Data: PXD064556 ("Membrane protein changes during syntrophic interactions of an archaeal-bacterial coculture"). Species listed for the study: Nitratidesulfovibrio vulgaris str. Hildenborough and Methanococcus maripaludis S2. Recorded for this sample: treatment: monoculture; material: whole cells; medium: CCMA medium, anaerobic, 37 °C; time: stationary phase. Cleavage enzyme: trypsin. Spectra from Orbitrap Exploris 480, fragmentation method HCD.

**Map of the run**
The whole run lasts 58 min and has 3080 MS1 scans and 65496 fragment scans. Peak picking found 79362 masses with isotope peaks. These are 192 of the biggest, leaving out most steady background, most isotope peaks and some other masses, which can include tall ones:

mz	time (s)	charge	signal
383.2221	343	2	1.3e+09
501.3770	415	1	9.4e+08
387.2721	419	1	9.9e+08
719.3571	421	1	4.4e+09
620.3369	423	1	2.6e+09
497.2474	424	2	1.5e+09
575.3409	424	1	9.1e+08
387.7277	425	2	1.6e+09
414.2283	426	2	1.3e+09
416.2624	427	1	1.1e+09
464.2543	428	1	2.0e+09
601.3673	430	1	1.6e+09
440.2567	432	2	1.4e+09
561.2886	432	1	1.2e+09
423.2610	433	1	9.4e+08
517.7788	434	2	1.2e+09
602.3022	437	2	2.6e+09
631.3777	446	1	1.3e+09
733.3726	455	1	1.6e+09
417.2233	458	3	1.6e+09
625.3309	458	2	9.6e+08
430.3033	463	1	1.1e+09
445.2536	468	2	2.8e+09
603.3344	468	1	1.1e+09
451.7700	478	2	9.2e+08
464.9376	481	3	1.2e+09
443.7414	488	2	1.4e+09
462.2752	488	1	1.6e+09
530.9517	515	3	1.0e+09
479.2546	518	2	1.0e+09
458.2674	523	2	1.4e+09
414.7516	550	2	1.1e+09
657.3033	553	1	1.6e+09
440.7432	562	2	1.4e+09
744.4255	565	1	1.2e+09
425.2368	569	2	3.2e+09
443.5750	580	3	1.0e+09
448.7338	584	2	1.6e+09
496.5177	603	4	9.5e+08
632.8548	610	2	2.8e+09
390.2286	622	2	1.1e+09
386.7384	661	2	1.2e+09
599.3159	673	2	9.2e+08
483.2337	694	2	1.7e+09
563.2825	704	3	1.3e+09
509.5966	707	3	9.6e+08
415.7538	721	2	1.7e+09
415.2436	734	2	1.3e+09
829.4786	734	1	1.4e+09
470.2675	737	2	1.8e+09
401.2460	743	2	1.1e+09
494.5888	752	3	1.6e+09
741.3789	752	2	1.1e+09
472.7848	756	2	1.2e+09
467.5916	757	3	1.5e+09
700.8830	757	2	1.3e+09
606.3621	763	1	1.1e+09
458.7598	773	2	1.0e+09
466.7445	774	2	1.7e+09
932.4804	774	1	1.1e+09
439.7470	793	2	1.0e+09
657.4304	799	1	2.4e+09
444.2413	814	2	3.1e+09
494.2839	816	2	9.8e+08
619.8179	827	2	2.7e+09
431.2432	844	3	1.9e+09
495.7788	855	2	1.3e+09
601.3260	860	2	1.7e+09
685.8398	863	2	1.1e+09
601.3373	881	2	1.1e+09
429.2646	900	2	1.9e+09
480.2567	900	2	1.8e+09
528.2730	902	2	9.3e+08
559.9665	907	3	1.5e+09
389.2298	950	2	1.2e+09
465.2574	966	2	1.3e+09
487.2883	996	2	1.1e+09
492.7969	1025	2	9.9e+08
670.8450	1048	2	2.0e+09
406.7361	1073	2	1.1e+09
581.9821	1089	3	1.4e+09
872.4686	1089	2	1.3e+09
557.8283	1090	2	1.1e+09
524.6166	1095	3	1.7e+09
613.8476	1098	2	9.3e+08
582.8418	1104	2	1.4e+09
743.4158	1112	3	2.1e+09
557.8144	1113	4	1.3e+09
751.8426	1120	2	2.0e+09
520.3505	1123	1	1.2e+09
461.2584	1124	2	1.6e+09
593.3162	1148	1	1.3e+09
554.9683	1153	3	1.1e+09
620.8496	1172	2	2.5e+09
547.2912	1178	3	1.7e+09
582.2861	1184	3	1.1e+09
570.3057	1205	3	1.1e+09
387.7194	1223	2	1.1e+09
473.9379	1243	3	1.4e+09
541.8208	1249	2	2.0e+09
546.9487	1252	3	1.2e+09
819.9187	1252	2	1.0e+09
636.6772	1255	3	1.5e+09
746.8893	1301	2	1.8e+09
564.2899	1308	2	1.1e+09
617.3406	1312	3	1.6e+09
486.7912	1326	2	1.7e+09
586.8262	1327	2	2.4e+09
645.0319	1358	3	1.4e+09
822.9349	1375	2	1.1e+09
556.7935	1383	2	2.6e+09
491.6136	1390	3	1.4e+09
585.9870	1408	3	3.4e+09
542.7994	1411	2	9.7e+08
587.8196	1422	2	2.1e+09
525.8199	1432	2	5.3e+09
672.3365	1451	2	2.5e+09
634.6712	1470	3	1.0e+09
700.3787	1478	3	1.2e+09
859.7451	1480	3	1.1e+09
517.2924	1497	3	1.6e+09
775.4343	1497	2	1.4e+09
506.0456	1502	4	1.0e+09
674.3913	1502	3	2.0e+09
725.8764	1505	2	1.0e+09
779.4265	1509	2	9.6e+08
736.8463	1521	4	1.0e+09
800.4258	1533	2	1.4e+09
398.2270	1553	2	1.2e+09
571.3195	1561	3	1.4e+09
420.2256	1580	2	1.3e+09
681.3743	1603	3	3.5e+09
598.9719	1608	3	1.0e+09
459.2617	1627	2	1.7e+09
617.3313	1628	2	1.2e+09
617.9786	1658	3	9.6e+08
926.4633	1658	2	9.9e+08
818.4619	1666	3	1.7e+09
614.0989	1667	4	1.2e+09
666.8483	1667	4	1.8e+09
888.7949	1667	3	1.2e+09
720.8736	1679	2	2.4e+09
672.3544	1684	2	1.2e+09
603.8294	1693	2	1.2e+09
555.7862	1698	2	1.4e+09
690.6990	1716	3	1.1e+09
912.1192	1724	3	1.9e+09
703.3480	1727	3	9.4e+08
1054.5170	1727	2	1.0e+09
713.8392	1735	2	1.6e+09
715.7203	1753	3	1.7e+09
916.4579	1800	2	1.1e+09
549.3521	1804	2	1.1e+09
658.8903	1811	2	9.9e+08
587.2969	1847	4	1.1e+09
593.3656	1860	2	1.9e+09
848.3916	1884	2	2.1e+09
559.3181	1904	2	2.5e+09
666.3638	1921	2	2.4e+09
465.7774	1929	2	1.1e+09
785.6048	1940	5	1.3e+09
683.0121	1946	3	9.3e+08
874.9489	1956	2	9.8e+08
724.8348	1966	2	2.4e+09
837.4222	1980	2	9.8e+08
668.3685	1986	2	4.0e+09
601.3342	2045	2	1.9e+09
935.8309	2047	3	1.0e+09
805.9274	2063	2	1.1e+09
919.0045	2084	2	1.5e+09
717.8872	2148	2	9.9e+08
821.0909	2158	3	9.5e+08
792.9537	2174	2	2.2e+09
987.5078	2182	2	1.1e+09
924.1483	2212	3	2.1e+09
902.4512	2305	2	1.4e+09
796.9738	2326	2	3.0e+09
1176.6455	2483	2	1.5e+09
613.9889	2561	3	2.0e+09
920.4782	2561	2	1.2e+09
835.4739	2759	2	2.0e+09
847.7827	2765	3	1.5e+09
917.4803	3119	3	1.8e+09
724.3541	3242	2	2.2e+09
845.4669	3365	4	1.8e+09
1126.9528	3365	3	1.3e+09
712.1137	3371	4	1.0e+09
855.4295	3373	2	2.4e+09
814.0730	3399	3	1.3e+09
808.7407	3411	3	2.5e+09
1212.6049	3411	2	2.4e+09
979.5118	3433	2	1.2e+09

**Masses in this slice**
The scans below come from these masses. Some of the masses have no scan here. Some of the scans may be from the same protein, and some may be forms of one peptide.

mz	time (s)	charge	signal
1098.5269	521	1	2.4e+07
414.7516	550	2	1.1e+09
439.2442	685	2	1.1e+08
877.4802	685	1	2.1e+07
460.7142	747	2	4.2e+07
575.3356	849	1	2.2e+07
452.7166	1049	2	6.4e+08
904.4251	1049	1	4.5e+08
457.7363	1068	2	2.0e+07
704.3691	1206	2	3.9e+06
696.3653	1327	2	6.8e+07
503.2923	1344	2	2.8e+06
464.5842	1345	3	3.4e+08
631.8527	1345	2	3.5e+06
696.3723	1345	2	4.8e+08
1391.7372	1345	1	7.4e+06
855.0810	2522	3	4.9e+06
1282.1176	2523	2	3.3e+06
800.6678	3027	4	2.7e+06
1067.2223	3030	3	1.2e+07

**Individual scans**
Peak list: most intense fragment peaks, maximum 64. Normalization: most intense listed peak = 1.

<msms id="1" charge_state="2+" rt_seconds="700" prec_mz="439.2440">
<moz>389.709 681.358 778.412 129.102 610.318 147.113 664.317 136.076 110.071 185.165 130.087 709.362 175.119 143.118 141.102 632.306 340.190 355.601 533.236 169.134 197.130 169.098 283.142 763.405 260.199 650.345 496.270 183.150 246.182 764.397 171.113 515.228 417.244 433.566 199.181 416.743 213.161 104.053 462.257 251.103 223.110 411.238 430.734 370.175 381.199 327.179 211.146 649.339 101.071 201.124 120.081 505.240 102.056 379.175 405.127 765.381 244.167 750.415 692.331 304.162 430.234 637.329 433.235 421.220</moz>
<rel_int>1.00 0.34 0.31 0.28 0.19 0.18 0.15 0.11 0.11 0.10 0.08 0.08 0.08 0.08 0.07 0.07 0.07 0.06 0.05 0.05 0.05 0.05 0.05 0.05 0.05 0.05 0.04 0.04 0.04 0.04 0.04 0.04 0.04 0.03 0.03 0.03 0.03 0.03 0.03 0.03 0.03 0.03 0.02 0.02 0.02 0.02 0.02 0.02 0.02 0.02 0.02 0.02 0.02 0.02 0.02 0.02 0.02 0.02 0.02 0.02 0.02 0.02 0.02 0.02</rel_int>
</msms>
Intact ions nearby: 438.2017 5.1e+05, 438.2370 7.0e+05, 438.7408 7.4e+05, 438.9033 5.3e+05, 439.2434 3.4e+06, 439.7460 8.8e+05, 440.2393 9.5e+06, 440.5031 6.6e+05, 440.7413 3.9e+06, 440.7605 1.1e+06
Potential peptides:
1. VPANSYVK (99%)
Source protein: Large ribosomal subunit protein eL15 (rpl15e, P61370)
Annotated peaks:
- y_1-H2O, 129.102
- y_1-NH3, 130.087
- Imm-Y, 136.076
- internal PA-CO, 141.102
- y_1, 147.113
- internal PA, 169.098
- a_2, 169.134
- b_2, 197.130
- internal SY-CO, 223.110
- y_2, 246.182
- internal SY, 251.103
- internal PAN, 283.142
- internal PANS, 370.175
- y_7-NH3^2+, 381.199
- y_7^2+, 389.709
- prec-H2O^2+, 430.234
- prec-NH3^2+, 430.734
- internal PANSY, 533.236
- y_5, 610.318
- b_6, 632.306
- y_6, 681.358
- y_7, 778.412

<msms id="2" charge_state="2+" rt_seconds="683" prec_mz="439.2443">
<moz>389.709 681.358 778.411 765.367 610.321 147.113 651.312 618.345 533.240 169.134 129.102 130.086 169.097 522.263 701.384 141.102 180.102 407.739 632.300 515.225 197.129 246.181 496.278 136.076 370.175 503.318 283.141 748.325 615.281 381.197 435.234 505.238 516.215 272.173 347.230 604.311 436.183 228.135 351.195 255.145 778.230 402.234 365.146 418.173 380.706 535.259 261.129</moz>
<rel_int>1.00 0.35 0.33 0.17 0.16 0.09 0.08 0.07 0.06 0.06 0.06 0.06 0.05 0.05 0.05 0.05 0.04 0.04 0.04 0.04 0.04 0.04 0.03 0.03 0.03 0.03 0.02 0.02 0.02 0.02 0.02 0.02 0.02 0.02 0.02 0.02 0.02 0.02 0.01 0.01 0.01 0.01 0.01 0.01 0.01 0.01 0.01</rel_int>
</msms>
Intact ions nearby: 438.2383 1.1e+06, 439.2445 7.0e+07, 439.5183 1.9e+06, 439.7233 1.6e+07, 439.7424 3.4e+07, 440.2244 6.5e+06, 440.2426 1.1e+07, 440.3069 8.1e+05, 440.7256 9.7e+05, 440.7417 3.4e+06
The same precursor as scan 1 and at about the same time. Recurring here: scan 1's b_2, b_6, y_1, y_2, y_5, y_6, y_7 and y_7^2+.
Potential peptides:
1. VPANSYVK (99%)
Source protein: Large ribosomal subunit protein eL15 (rpl15e, P61370)
Annotated peaks:
- y_1-H2O, 129.102
- y_1-NH3, 130.086
- Imm-Y, 136.076
- internal PA-CO, 141.102
- y_1, 147.113
- internal PA, 169.097
- a_2, 169.134
- b_2, 197.129
- y_2, 246.181
- internal PAN, 283.141
- internal NSY, 365.146
- internal PANS, 370.175
- y_7-H2O^2+, 380.706
- y_7-NH3^2+, 381.197
- y_7^2+, 389.709
- internal ANSY, 436.183
- y_4, 496.278
- internal PANSY, 533.240
- a_6, 604.311
- y_5, 610.321
- b_6-NH3, 615.281
- b_6, 632.300
- y_6, 681.358
- y_7, 778.411

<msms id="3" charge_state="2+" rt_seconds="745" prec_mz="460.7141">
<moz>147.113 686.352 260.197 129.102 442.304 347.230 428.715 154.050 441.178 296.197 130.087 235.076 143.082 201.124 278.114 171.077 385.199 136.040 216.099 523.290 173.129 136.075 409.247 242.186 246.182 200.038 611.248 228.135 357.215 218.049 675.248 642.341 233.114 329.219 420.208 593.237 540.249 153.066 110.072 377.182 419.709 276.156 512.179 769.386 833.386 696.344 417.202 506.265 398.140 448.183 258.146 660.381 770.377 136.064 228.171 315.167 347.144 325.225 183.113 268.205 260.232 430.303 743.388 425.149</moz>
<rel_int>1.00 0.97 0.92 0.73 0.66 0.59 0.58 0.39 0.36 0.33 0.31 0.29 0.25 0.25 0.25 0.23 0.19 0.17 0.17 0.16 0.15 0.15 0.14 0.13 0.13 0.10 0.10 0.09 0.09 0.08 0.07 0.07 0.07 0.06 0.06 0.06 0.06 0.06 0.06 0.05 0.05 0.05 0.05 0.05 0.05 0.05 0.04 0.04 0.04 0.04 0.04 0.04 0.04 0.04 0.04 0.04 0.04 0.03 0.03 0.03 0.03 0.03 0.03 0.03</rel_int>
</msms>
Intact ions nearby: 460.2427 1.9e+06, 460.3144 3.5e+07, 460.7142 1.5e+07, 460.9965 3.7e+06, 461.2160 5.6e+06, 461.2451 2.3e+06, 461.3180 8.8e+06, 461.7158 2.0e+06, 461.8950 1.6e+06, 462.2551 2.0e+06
Potential peptides:
1. SM(+15.99)YNYVK (99%)
Source protein: Large ribosomal subunit protein eL15 (rpl15e, P61370)
Annotated peaks:
- y_1-H2O, 129.102
- y_1-NH3, 130.087
- Imm-Y, 136.075
- y_1, 147.113
- b_2-CH4SO, 171.077
- y_2-H2O, 228.171
- b_2, 235.076
- y_2, 246.182
- internal NYV, 377.182
- y_6-CH4SO^2+, 385.199
- b_3, 398.140
- y_3, 409.247
- y_6^2+, 417.202
- internal M(+15.99)YN, 425.149
- prec-CH4SO^2+, 428.715
- internal YNY, 441.178
- b_4-CH4SO, 448.183
- y_4-NH3, 506.265
- b_4, 512.179
- y_4, 523.290
- internal YNYV, 540.249
- b_5-CH4SO, 611.248
- b_5, 675.248
- y_5, 686.352
- y_6-CH4SO, 769.386
- y_6, 833.386

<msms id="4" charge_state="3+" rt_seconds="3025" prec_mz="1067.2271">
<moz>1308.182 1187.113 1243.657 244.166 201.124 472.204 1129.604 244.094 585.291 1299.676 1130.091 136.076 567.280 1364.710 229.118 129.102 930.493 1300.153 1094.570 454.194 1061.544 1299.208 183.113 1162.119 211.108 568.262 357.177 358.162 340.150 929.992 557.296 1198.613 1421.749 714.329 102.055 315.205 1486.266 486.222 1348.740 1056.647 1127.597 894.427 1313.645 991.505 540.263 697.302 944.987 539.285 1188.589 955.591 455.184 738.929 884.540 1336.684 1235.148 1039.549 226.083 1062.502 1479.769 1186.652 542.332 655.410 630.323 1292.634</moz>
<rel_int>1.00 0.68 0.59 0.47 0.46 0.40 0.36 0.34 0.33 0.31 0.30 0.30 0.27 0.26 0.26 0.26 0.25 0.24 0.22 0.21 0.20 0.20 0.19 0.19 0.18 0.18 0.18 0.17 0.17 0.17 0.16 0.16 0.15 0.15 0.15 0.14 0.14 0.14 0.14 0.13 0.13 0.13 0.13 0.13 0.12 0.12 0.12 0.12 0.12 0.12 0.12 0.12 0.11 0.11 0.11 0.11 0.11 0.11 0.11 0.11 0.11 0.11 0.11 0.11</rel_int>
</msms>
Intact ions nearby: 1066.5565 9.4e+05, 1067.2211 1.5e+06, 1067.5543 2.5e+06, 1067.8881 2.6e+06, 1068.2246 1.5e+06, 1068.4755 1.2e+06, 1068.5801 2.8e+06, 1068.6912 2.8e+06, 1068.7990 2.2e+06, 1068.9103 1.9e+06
Potential peptides:
1. EVENIEIDANTIHELMYETATKLNLAPK (90%)
Source protein: Lysine--tRNA ligase (lysS, P0CW67)
Annotated peaks:
- a_1, 102.055
- y_1-H2O, 129.102
- Imm-Y, 136.076
- a_2, 201.124
- b_2-H2O, 211.108
- internal EN-H2O, 226.083
- b_2, 229.118
- internal EN, 244.094
- y_2, 244.166
- y_3, 315.205
- b_3-H2O, 340.150
- internal ENI, 357.177
- b_3, 358.162
- b_4-H2O, 454.194
- b_4-NH3, 455.184
- b_4, 472.204
- internal ENIE, 486.222
- y_5, 542.332
- a_5, 557.296
- b_5-H2O, 567.280
- b_5-NH3, 568.262
- b_5, 585.291
- y_6, 655.410
- b_6-NH3, 697.302
- b_6, 714.329
- y_8, 884.540
- y_16^2+, 929.992
- y_16^2+ isotope, 930.493
- y_9, 955.591
- y_10, 1056.647
- prec-NH3^3+, 1061.544
- y_20^2+, 1129.604
- y_21^2+, 1187.113
- y_22-NH3^2+, 1235.148
- y_22^2+, 1243.657
- y_23-NH3^2+, 1299.676
- y_23^2+, 1308.182
- y_12, 1348.740
- y_24^2+, 1364.710
- y_25^2+, 1421.749
- y_13, 1479.769
- y_26^2+, 1486.266

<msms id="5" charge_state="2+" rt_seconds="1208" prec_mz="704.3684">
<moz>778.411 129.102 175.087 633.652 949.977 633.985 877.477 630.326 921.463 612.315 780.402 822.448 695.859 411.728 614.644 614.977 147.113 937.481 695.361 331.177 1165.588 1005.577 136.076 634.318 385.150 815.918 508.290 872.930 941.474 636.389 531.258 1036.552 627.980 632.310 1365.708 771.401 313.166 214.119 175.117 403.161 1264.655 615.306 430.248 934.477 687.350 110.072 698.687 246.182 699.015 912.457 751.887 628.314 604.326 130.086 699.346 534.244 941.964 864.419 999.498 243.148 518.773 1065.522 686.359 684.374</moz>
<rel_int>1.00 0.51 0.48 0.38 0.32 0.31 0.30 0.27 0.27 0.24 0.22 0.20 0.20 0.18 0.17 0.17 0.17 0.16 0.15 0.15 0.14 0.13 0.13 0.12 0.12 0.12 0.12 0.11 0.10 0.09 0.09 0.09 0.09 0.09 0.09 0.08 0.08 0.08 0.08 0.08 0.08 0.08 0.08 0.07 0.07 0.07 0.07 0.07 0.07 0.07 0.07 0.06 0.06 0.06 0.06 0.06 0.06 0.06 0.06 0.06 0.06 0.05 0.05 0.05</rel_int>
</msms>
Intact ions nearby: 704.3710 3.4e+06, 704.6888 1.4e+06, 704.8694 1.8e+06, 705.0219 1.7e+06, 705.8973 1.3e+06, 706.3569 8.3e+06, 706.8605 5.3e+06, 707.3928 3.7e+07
Relative to scan 2, this peptide measures about 530.25 Da heavier. Recurring here: scan 2's y_1, y_2 and y_7.
Potential peptides:
1. EAW(+15.99)KVPANSYVK (90%)
Source protein: Large ribosomal subunit protein eL15 (rpl15e, P61370)
Annotated peaks:
- y_1-H2O, 129.102
- y_1-NH3, 130.086
- Imm-Y, 136.076
- y_1, 147.113
- y_2, 246.182
- b_3-H2O, 385.150
- b_3, 403.161
- internal W(+15.99)KV, 430.248
- b_4, 531.258
- y_10^2+, 604.326
- b_5-H2O, 612.315
- b_5, 630.326
- prec-H2O^2+, 695.361
- prec-NH3^2+, 695.859
- y_7, 778.411
- b_7-H2O, 780.402
- y_8, 877.477
- b_8, 912.457
- b_9, 999.498
- y_9, 1005.577

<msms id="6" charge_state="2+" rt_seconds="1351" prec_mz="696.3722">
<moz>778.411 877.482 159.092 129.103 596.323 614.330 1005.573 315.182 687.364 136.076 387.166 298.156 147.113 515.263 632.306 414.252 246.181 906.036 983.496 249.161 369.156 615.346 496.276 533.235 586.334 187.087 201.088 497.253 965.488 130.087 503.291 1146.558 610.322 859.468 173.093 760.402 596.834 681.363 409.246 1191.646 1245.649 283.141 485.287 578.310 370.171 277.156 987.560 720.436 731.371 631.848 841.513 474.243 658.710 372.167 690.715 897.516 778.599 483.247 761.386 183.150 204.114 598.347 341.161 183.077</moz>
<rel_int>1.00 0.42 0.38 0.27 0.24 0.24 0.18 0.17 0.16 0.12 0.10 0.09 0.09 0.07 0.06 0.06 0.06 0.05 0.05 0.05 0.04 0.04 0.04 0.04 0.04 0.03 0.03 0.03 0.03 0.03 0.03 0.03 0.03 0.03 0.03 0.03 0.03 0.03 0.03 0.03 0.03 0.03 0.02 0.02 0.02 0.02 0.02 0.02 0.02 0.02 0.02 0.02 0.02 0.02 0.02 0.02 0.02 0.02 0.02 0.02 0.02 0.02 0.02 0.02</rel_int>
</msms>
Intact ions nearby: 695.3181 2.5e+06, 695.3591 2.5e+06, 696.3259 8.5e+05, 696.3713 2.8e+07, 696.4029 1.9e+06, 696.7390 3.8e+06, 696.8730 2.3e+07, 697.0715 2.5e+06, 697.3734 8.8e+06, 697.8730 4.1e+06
Against scan 5, this peptide measures about 15.99 Da lighter. Shared peaks include scan 5's y_1, y_2, y_7, y_8 and y_9. Moved by the same mass, divided by the ion's charge: scan 5's b_3 to 387.166, b_4 to 515.263, b_5 to 614.330, b_9 to 983.496, y_10^2+ to 596.323.
Potential peptides:
1. EAWKVPANSYVK (99%)
Source protein: Large ribosomal subunit protein eL15 (rpl15e, P61370)
Annotated peaks:
- y_1-H2O, 129.103
- y_1-NH3, 130.087
- Imm-Y, 136.076
- y_1, 147.113
- Imm-W, 159.092
- a_2, 173.093
- b_2-H2O, 183.077
- b_2, 201.088
- y_2, 246.181
- internal PAN, 283.141
- internal WK, 315.182
- b_3-H2O, 369.156
- internal PANS, 370.171
- b_3, 387.166
- y_3, 409.246
- internal WKV, 414.252
- b_9-H2O^2+, 483.247
- internal AWKV, 485.287
- y_4, 496.276
- b_4-H2O, 497.253
- y_9^2+, 503.291
- b_4, 515.263
- internal PANSY, 533.235
- a_5, 586.334
- y_10^2+, 596.323
- y_5, 610.322
- b_5, 614.330
- y_11^2+, 631.848
- internal PANSYV, 632.306
- y_6, 681.363
- prec-H2O^2+, 687.364
- y_7-H2O, 760.402
- y_7-NH3, 761.386
- y_7, 778.411
- y_8-H2O, 859.468
- y_8, 877.482
- b_9-H2O, 965.488
- b_9, 983.496
- y_9-H2O, 987.560
- y_9, 1005.573
- b_10, 1146.558
- y_10, 1191.646

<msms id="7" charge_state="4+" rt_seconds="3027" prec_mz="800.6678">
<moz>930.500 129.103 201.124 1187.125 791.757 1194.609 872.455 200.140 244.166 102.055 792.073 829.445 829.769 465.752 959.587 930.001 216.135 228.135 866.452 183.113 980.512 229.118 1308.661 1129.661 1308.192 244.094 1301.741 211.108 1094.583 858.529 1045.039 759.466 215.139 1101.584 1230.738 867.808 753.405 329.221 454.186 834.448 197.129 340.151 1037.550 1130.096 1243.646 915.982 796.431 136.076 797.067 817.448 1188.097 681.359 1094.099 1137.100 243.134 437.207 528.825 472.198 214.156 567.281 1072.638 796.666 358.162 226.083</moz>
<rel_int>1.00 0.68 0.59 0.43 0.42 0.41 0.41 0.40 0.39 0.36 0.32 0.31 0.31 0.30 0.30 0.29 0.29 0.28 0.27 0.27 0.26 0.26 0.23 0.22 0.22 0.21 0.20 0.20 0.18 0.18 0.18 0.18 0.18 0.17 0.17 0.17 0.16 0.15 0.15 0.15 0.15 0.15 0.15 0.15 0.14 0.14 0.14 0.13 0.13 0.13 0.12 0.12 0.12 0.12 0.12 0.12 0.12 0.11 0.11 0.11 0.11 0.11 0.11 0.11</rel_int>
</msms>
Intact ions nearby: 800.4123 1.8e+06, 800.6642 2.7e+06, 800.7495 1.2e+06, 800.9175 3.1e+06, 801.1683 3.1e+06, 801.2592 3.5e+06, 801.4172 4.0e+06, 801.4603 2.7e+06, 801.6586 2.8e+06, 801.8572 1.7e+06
The same neutral mass as scan 4, in a different charge state and at about the same time. Shared peaks include scan 4's b_2, b_3, b_4, y_2, y_16^2+, y_21^2+, y_22^2+ and y_23^2+.
Potential peptides:
1. EVENIEIDANTIHELMYETATKLNLAPK (90%)
Source protein: Lysine--tRNA ligase (lysS, P0CW67)
Annotated peaks:
- a_1, 102.055
- y_1-H2O, 129.103
- Imm-Y, 136.076
- a_2, 201.124
- b_2-H2O, 211.108
- b_2, 229.118
- y_2, 244.166
- b_3-H2O, 340.151
- b_3, 358.162
- b_4-H2O, 454.186
- b_4, 472.198
- y_10^2+, 528.825
- b_5-H2O, 567.281
- y_20^3+, 753.405
- y_21^3+, 791.757
- y_22^3+, 829.445
- y_23^3+, 872.455
- y_16^2+, 930.001
- y_21^2+, 1187.125
- y_22^2+, 1243.646
- y_23^2+, 1308.192
Further peaks fit a co-eluting peptide: SKILITDPLHESAVEILKQAGEVEVATGLTVEELKLK, 5+, precursor 801.06. Ions: b_2 216.135, b_3 329.221, y_6 759.466, y_7 858.529, y_8 959.587, y_11 1230.738

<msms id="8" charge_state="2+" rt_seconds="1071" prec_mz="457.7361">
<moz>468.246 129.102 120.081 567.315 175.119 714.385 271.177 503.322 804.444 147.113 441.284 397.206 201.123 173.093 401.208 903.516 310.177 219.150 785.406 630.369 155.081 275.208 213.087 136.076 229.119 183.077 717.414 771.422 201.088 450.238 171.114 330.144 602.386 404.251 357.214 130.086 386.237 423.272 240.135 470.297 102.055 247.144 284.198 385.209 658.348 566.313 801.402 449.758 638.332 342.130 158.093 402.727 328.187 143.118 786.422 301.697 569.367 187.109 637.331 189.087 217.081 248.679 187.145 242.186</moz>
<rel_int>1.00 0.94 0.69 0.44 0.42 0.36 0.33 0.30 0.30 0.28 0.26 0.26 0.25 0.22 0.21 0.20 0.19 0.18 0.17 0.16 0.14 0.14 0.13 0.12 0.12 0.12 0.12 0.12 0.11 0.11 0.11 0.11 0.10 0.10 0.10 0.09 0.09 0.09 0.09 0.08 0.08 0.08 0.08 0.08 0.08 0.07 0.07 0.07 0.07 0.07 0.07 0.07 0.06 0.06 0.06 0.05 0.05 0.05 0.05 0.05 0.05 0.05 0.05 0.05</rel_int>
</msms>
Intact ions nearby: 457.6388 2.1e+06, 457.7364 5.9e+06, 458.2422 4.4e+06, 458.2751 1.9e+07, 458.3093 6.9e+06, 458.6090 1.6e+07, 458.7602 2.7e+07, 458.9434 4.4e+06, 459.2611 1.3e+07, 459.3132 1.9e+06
Potential peptides:
1. EAFVASYK (99%)
Source protein: Lysine--tRNA ligase (lysS, P0CW67)
Annotated peaks:
- a_1, 102.055
- Imm-F, 120.081
- y_1-H2O, 129.102
- y_1-NH3, 130.086
- Imm-Y, 136.076
- internal VA-CO, 143.118
- y_1, 147.113
- internal VA, 171.114
- a_2, 173.093
- b_2-H2O, 183.077
- b_2, 201.088
- internal FV-CO, 219.150
- internal FV, 247.144
- y_2, 310.177
- b_3-H2O, 330.144
- y_3, 397.206
- y_4-H2O, 450.238
- y_4, 468.246
- y_5, 567.315
- y_6, 714.385
Further peaks fit a co-eluting peptide: IKDIVSDVVEKK, 3+, precursor 458.28. Ions: b_2 242.186, y_2 275.208, b_3 357.214, y_3 404.251, b_4 470.297, y_4 503.322, b_5 569.367, y_5 602.386, y_6 717.414, b_7 771.422, y_7 804.444, y_8 903.516

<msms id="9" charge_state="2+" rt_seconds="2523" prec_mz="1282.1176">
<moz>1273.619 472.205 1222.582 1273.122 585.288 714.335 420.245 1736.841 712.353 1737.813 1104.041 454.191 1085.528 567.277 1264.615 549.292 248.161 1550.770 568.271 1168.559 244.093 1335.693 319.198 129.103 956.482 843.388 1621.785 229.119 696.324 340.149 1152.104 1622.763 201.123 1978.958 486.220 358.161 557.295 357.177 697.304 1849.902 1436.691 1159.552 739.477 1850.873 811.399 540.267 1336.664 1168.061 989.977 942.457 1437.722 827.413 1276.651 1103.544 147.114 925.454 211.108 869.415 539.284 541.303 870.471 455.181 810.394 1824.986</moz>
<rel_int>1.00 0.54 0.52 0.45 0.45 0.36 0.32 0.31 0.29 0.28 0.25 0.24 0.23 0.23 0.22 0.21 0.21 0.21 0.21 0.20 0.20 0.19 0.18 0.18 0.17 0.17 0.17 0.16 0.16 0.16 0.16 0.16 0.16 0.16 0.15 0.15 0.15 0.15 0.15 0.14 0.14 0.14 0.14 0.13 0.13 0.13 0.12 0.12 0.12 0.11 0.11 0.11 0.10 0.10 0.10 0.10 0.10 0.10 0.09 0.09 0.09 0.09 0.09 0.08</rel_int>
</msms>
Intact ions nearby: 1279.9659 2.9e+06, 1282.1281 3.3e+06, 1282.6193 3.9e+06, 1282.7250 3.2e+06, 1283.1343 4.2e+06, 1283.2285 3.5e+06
Relative to scan 7, this peptide measures about 636.42 Da lighter. Recurring here: that scan's b_2, b_3 and b_4. Shifted by that mass, divided by the ion's charge: that scan's y_22^2+ to 925.454 (y_16^2+ here), y_23^2+ to 989.977 (y_17^2+ here).
Potential peptides:
1. EVENIEIDANTIHELMYETATK (99%)
Source protein: Lysine--tRNA ligase (lysS, P0CW67)
Annotated peaks:
- y_1-H2O, 129.103
- y_1, 147.114
- a_2, 201.123
- b_2-H2O, 211.108
- b_2, 229.119
- internal EN, 244.093
- y_2, 248.161
- y_3, 319.198
- b_3-H2O, 340.149
- internal ENI, 357.177
- b_3, 358.161
- y_4, 420.245
- b_4-H2O, 454.191
- b_4-NH3, 455.181
- b_4, 472.205
- internal ENIE, 486.220
- y_5, 549.292
- a_5, 557.295
- b_5-H2O, 567.277
- b_5-NH3, 568.271
- b_5, 585.288
- b_6-H2O, 696.324
- b_6-NH3, 697.304
- y_6, 712.353
- b_6, 714.335
- b_7-NH3, 810.394
- y_14^2+, 811.399
- b_7, 827.413
- y_7, 843.388
- y_16^2+, 925.454
- b_8, 942.457
- y_8, 956.482
- y_17^2+, 989.977
- y_9, 1085.528
- y_19^2+, 1103.544
- y_19^2+ isotope, 1104.041
- y_20-NH3^2+, 1159.552
- y_20^2+, 1168.061
- y_20^2+ isotope, 1168.559
- y_10, 1222.582
- prec-H2O^2+, 1273.122
- prec-NH3^2+, 1273.619
- y_12, 1436.691
- y_13, 1550.770
- y_14, 1621.785
- y_15, 1736.841
- y_16, 1849.902
- y_17, 1978.958

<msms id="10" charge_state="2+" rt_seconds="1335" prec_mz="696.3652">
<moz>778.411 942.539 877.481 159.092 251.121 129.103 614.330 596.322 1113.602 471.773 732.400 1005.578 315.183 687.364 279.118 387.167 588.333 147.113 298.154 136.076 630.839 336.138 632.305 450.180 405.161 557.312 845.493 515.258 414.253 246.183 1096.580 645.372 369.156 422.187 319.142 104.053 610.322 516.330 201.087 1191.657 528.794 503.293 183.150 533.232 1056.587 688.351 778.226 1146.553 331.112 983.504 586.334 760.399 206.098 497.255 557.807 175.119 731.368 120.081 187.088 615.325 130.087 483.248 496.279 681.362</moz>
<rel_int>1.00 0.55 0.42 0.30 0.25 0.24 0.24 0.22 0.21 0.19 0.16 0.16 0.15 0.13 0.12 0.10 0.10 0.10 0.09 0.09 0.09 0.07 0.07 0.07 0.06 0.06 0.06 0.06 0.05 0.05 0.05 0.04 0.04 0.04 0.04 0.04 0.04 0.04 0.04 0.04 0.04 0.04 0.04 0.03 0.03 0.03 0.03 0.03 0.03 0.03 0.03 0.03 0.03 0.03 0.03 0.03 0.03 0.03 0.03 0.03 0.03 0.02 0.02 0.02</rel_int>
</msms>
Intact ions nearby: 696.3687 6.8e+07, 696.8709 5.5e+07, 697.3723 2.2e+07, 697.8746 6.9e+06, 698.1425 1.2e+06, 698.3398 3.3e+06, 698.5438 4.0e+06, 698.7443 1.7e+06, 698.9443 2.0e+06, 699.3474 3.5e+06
Same precursor as scan 6 and at about the same time. Recurring here: that scan's y_5, y_6, y_7, y_8, y_9, y_9^2+, y_10 and y_10^2+.
Potential peptides:
1. EAWKVPANSYVK (90%)
Source protein: Large ribosomal subunit protein eL15 (rpl15e, P61370)
Annotated peaks:
- y_1-H2O, 129.103
- y_1-NH3, 130.087
- Imm-Y, 136.076
- y_1, 147.113
- Imm-W, 159.092
- b_2, 201.087
- y_2, 246.183
- internal WK, 315.183
- b_3-H2O, 369.156
- b_3, 387.167
- internal WKV, 414.253
- b_9-H2O^2+, 483.248
- y_4, 496.279
- b_4-H2O, 497.255
- y_9^2+, 503.293
- b_4, 515.258
- a_5, 586.334
- y_10^2+, 596.322
- y_5, 610.322
- b_5, 614.330
- internal PANSYV, 632.305
- y_6, 681.362
- prec-H2O^2+, 687.364
- y_7-H2O, 760.399
- y_7, 778.411
- y_8, 877.481
- b_9, 983.504
- y_9, 1005.578
- b_10, 1146.553
- y_10, 1191.657

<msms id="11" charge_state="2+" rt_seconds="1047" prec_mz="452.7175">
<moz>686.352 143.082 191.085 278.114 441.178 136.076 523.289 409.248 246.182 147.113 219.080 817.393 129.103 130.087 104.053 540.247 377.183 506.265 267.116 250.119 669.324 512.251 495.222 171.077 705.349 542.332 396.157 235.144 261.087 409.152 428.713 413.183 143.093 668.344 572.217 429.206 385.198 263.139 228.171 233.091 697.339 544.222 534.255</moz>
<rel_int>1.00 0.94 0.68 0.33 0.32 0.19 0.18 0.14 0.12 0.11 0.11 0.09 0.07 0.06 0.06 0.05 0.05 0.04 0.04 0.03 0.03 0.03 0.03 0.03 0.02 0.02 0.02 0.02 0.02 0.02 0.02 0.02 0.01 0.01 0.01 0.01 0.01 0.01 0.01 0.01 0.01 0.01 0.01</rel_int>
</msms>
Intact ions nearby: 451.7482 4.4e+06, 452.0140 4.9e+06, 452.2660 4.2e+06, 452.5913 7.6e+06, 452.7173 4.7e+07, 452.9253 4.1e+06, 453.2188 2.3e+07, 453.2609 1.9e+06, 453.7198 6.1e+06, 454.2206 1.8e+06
Relative to scan 3, the neutral mass is about 15.99 Da lighter. Recurring here: that scan's y_1, y_2, y_3, y_4 and y_5. Moved by the same mass: that scan's b_2 to 219.080, y_6 to 817.393.
Potential peptides:
1. SMYNYVK (99%)
Source protein: Large ribosomal subunit protein eL15 (rpl15e, P61370)
Annotated peaks:
- Imm-M, 104.053
- y_1-H2O, 129.103
- y_1-NH3, 130.087
- Imm-Y, 136.076
- y_1, 147.113
- a_2, 191.085
- b_2, 219.080
- y_2-H2O, 228.171
- internal YV-CO, 235.144
- y_2, 246.182
- internal YN-CO, 250.119
- internal YV, 263.139
- internal YN, 278.114
- internal NYV, 377.183
- internal MYN, 409.152
- y_3, 409.248
- internal YNY, 441.178
- y_4-NH3, 506.265
- y_4, 523.289
- internal YNYV, 540.247
- internal MYNY, 572.217
- y_5-NH3, 669.324
- y_5, 686.352
- y_6, 817.393

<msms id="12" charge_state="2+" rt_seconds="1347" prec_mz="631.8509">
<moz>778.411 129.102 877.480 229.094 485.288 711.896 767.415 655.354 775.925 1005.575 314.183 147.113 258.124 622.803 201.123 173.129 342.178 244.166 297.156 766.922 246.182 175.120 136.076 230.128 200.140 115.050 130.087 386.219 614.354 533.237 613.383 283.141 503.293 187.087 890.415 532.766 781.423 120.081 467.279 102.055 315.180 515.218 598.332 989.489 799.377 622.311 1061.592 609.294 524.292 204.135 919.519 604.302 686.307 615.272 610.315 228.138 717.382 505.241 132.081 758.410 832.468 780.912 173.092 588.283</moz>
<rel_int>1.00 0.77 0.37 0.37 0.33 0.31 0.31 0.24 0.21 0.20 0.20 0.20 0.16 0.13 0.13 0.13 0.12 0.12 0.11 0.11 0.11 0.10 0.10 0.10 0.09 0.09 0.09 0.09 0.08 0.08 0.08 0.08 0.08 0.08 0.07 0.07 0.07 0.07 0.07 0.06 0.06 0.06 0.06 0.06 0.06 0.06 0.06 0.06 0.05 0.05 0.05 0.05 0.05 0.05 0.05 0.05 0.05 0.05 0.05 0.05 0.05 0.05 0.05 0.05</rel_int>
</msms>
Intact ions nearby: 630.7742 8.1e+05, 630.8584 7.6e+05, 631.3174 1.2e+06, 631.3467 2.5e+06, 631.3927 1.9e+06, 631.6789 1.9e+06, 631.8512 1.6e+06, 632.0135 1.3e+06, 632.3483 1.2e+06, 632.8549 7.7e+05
Relative to scan 10, this peptide measures about 129.03 Da lighter. Recurring here: scan 10's y_1, y_2, y_5, y_7, y_8, y_9 and y_9^2+. Moved by the same mass: that scan's b_4 to 386.219 (b_3 here).
Potential peptides:
1. AWKVPANSYVK (99%)
Source protein: Large ribosomal subunit protein eL15 (rpl15e, P61370)
Annotated peaks:
- y_1-H2O, 129.102
- y_1-NH3, 130.087
- Imm-Y, 136.076
- y_1, 147.113
- a_2, 230.128
- y_2, 246.182
- b_2, 258.124
- internal PAN, 283.141
- b_3, 386.219
- b_4-H2O, 467.279
- b_4, 485.288
- y_9^2+, 503.293
- internal PANSY, 533.237
- y_5, 610.315
- b_7, 767.415
- y_7, 778.411
- y_8, 877.480
- y_9, 1005.575

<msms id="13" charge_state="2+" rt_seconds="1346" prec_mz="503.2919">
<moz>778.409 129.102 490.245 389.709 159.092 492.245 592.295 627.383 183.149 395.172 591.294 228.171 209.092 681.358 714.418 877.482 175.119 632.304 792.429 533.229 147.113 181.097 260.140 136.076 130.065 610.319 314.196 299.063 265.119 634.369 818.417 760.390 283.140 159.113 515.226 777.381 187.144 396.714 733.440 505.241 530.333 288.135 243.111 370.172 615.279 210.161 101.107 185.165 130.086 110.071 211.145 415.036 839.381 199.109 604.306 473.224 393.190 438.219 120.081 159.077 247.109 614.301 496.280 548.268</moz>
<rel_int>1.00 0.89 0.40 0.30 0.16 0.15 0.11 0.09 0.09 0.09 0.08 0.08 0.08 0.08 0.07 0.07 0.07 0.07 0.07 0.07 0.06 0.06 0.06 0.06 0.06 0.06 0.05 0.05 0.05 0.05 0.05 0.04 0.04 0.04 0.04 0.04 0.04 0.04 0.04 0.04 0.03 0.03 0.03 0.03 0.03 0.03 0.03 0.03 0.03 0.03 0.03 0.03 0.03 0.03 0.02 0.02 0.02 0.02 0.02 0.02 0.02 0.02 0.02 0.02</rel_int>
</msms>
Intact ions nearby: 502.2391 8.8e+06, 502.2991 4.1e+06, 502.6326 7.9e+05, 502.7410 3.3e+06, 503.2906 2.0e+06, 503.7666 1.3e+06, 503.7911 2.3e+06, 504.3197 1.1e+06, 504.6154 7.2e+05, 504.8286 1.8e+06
Relative to scan 2, the neutral mass is about 128.10 Da heavier. Shared peaks include that scan's y_1, y_4, y_5, y_6, y_7 and y_7^2+. Shifted by that mass: that scan's b_6 to 760.390 (b_7 here).
Potential peptides:
1. KVPANSYVK (99%)
Source protein: Large ribosomal subunit protein eL15 (rpl15e, P61370)
Annotated peaks:
- a_1, 101.107
- y_1-H2O, 129.102
- y_1-NH3, 130.086
- Imm-Y, 136.076
- y_1, 147.113
- b_2-H2O, 210.161
- b_2-NH3, 211.145
- b_2, 228.171
- internal PAN, 283.140
- internal PANS, 370.172
- y_7^2+, 389.709
- y_4, 496.280
- y_5, 610.319
- internal PANSYV, 632.304
- y_6, 681.358
- b_7, 760.390
- y_7, 778.409
- y_8, 877.482

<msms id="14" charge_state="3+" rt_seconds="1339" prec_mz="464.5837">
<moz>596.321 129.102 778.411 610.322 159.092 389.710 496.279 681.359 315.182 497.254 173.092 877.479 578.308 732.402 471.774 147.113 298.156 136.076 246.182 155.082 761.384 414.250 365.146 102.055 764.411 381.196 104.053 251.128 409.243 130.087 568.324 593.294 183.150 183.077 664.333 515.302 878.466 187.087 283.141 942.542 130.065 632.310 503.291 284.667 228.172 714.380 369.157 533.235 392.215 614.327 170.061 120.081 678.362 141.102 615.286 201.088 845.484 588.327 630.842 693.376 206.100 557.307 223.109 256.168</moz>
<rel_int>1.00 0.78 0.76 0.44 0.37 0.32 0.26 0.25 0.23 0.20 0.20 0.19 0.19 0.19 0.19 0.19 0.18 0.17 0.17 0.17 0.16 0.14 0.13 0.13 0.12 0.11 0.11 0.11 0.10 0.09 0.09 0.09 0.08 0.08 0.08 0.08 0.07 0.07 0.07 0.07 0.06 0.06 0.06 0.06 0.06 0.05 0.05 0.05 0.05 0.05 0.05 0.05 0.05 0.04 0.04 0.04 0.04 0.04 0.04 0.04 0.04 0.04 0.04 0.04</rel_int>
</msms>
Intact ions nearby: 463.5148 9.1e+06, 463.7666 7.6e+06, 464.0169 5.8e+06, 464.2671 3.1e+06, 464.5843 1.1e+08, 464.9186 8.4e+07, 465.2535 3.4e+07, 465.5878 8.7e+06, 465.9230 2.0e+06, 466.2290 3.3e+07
The same neutral mass as scan 6, in a different charge state and at about the same time. The peaks in common include that scan's y_2, y_3, y_4, y_5, y_6, y_7, y_8 and y_9^2+.
Potential peptides:
1. EAWKVPANSYVK (99%)
Source protein: Large ribosomal subunit protein eL15 (rpl15e, P61370)
Annotated peaks:
- a_1, 102.055
- y_1-H2O, 129.102
- y_1-NH3, 130.087
- Imm-Y, 136.076
- y_1, 147.113
- Imm-W, 159.092
- a_2, 173.092
- b_2-H2O, 183.077
- b_2, 201.088
- y_2-H2O, 228.172
- y_2, 246.182
- internal PAN, 283.141
- internal WK, 315.182
- internal NSY, 365.146
- b_3-H2O, 369.157
- y_7-NH3^2+, 381.196
- y_7^2+, 389.710
- y_3-NH3, 392.215
- y_3, 409.243
- internal WKV, 414.250
- y_4, 496.279
- b_4-H2O, 497.254
- y_9^2+, 503.291
- internal PANSY, 533.235
- y_5-NH3, 593.294
- y_5, 610.322
- b_5, 614.327
- internal PANSYV, 632.310
- y_6-NH3, 664.333
- y_6, 681.359
- b_6-H2O, 693.376
- y_7-NH3, 761.384
- b_7-H2O, 764.411
- y_7, 778.411
- y_8, 877.479

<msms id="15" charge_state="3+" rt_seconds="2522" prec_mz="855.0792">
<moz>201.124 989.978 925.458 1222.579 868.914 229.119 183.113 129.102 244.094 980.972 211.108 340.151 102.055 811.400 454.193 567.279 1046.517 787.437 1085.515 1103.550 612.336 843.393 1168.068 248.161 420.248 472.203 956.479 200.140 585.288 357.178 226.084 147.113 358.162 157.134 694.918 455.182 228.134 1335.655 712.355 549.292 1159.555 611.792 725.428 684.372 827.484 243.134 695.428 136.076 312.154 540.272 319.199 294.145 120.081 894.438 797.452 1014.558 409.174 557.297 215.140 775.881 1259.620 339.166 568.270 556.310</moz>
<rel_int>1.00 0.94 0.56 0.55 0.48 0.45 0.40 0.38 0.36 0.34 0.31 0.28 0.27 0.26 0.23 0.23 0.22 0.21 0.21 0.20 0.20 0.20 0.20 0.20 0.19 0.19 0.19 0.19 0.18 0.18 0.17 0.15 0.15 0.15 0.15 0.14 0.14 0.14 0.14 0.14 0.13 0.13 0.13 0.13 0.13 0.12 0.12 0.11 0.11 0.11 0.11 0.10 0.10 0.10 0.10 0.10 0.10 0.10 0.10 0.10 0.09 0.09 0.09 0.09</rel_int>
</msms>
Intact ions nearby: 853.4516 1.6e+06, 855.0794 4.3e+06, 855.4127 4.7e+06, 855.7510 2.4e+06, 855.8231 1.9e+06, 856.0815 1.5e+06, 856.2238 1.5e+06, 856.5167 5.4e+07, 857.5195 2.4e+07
The same neutral mass as scan 9, at another charge and at about the same time. The peaks in common include that scan's y_8, y_9, y_10, y_14^2+, y_16^2+, y_17^2+, y_19^2+ and y_20^2+.
Potential peptides:
1. EVENIEIDANTIHELMYETATK (99%)
Source protein: Lysine--tRNA ligase (lysS, P0CW67)
Annotated peaks:
- a_1, 102.055
- y_1-H2O, 129.102
- Imm-Y, 136.076
- y_1, 147.113
- internal NI-CO, 200.140
- a_2, 201.124
- b_2-H2O, 211.108
- internal TI, 215.140
- internal EN-H2O, 226.084
- internal NI, 228.134
- b_2, 229.119
- internal IE, 243.134
- internal EN, 244.094
- y_2, 248.161
- y_3, 319.199
- internal ENI-H2O, 339.166
- b_3-H2O, 340.151
- internal ENI, 357.178
- b_3, 358.162
- y_4, 420.248
- b_4-H2O, 454.193
- b_4-NH3, 455.182
- b_4, 472.203
- y_5, 549.292
- a_5, 557.297
- b_5-H2O, 567.279
- b_5, 585.288
- y_10^2+, 611.792
- y_6, 712.355
- y_13^2+, 775.881
- y_14^2+, 811.400
- y_7, 843.393
- y_15^2+, 868.914
- y_16^2+, 925.458
- y_8, 956.479
- y_17-H2O^2+, 980.972
- y_17^2+, 989.978
- y_18^2+, 1046.517
- y_9, 1085.515
- y_19^2+, 1103.550
- y_20-NH3^2+, 1159.555
- y_20^2+, 1168.068
- y_10, 1222.579
- y_11, 1335.655

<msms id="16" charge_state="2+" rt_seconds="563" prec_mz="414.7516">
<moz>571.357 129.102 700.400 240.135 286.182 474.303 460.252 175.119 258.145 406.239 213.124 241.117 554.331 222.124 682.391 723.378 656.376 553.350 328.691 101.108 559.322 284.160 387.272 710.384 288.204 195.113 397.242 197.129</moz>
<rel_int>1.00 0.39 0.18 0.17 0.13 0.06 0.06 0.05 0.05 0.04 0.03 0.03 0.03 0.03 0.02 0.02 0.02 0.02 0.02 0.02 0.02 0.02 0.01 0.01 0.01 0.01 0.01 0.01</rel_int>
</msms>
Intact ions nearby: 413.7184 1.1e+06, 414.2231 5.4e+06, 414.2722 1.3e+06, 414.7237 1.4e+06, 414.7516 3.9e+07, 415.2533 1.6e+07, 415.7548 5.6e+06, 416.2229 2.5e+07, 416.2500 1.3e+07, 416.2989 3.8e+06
Potential peptides:
1. KEPSVLR (75%)
2. KEPSVIR (25%)
The sequence fits with Ile and with Leu.
Source protein: Large ribosomal subunit protein eL15 (rpl15e, P61370)
Annotated peaks (best match):
- a_1, 101.108
- y_1, 175.119
- b_2-H2O, 240.135
- b_2-NH3, 241.117
- b_2, 258.145
- internal PSV, 284.160
- y_5^2+, 286.182
- y_2, 288.204
- y_3, 387.272
- internal PSVL, 397.242
- prec-NH3^2+, 406.239
- y_4, 474.303
- y_5-H2O, 553.350
- y_5-NH3, 554.331
- y_5, 571.357
- y_6-H2O, 682.391
- y_6, 700.400

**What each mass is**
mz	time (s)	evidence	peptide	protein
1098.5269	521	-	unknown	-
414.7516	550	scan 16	KEPSVLR (I or L uncertain)	rpl15e
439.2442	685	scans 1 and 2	VPANSYVK	rpl15e
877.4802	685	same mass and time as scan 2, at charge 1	VPANSYVK	rpl15e
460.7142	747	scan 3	SM(+15.99)YNYVK	rpl15e
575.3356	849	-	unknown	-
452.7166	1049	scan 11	SMYNYVK	rpl15e
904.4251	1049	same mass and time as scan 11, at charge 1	SMYNYVK	rpl15e
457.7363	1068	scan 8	EAFVASYK	lysS
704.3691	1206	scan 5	EAW(+15.99)KVPANSYVK	rpl15e
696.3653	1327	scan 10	EAWKVPANSYVK	rpl15e
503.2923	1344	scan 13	KVPANSYVK	rpl15e
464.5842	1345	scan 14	EAWKVPANSYVK	rpl15e
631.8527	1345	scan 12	AWKVPANSYVK	rpl15e
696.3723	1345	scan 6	EAWKVPANSYVK	rpl15e
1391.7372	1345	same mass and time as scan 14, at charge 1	EAWKVPANSYVK	rpl15e
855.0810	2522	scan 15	EVENIEIDANTIHELMYETATK	lysS
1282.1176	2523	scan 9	EVENIEIDANTIHELMYETATK	lysS
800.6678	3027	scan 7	EVENIEIDANTIHELMYETATKLNLAPK	lysS
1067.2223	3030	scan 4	EVENIEIDANTIHELMYETATKLNLAPK	lysS

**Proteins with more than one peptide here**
- Scans 1, 2, 3, 5, 6, 10, 11, 12, 13, 14 and 16: 6 peptides of Large ribosomal subunit protein eL15 (rpl15e, P61370). These scans cover residues 2-20 and 32-38 of its 194 residues.
- Scans 4, 7, 8, 9 and 15: 3 peptides of Lysine--tRNA ligase (lysS, P0CW67). These scans cover residues 467-502 of its 533 residues.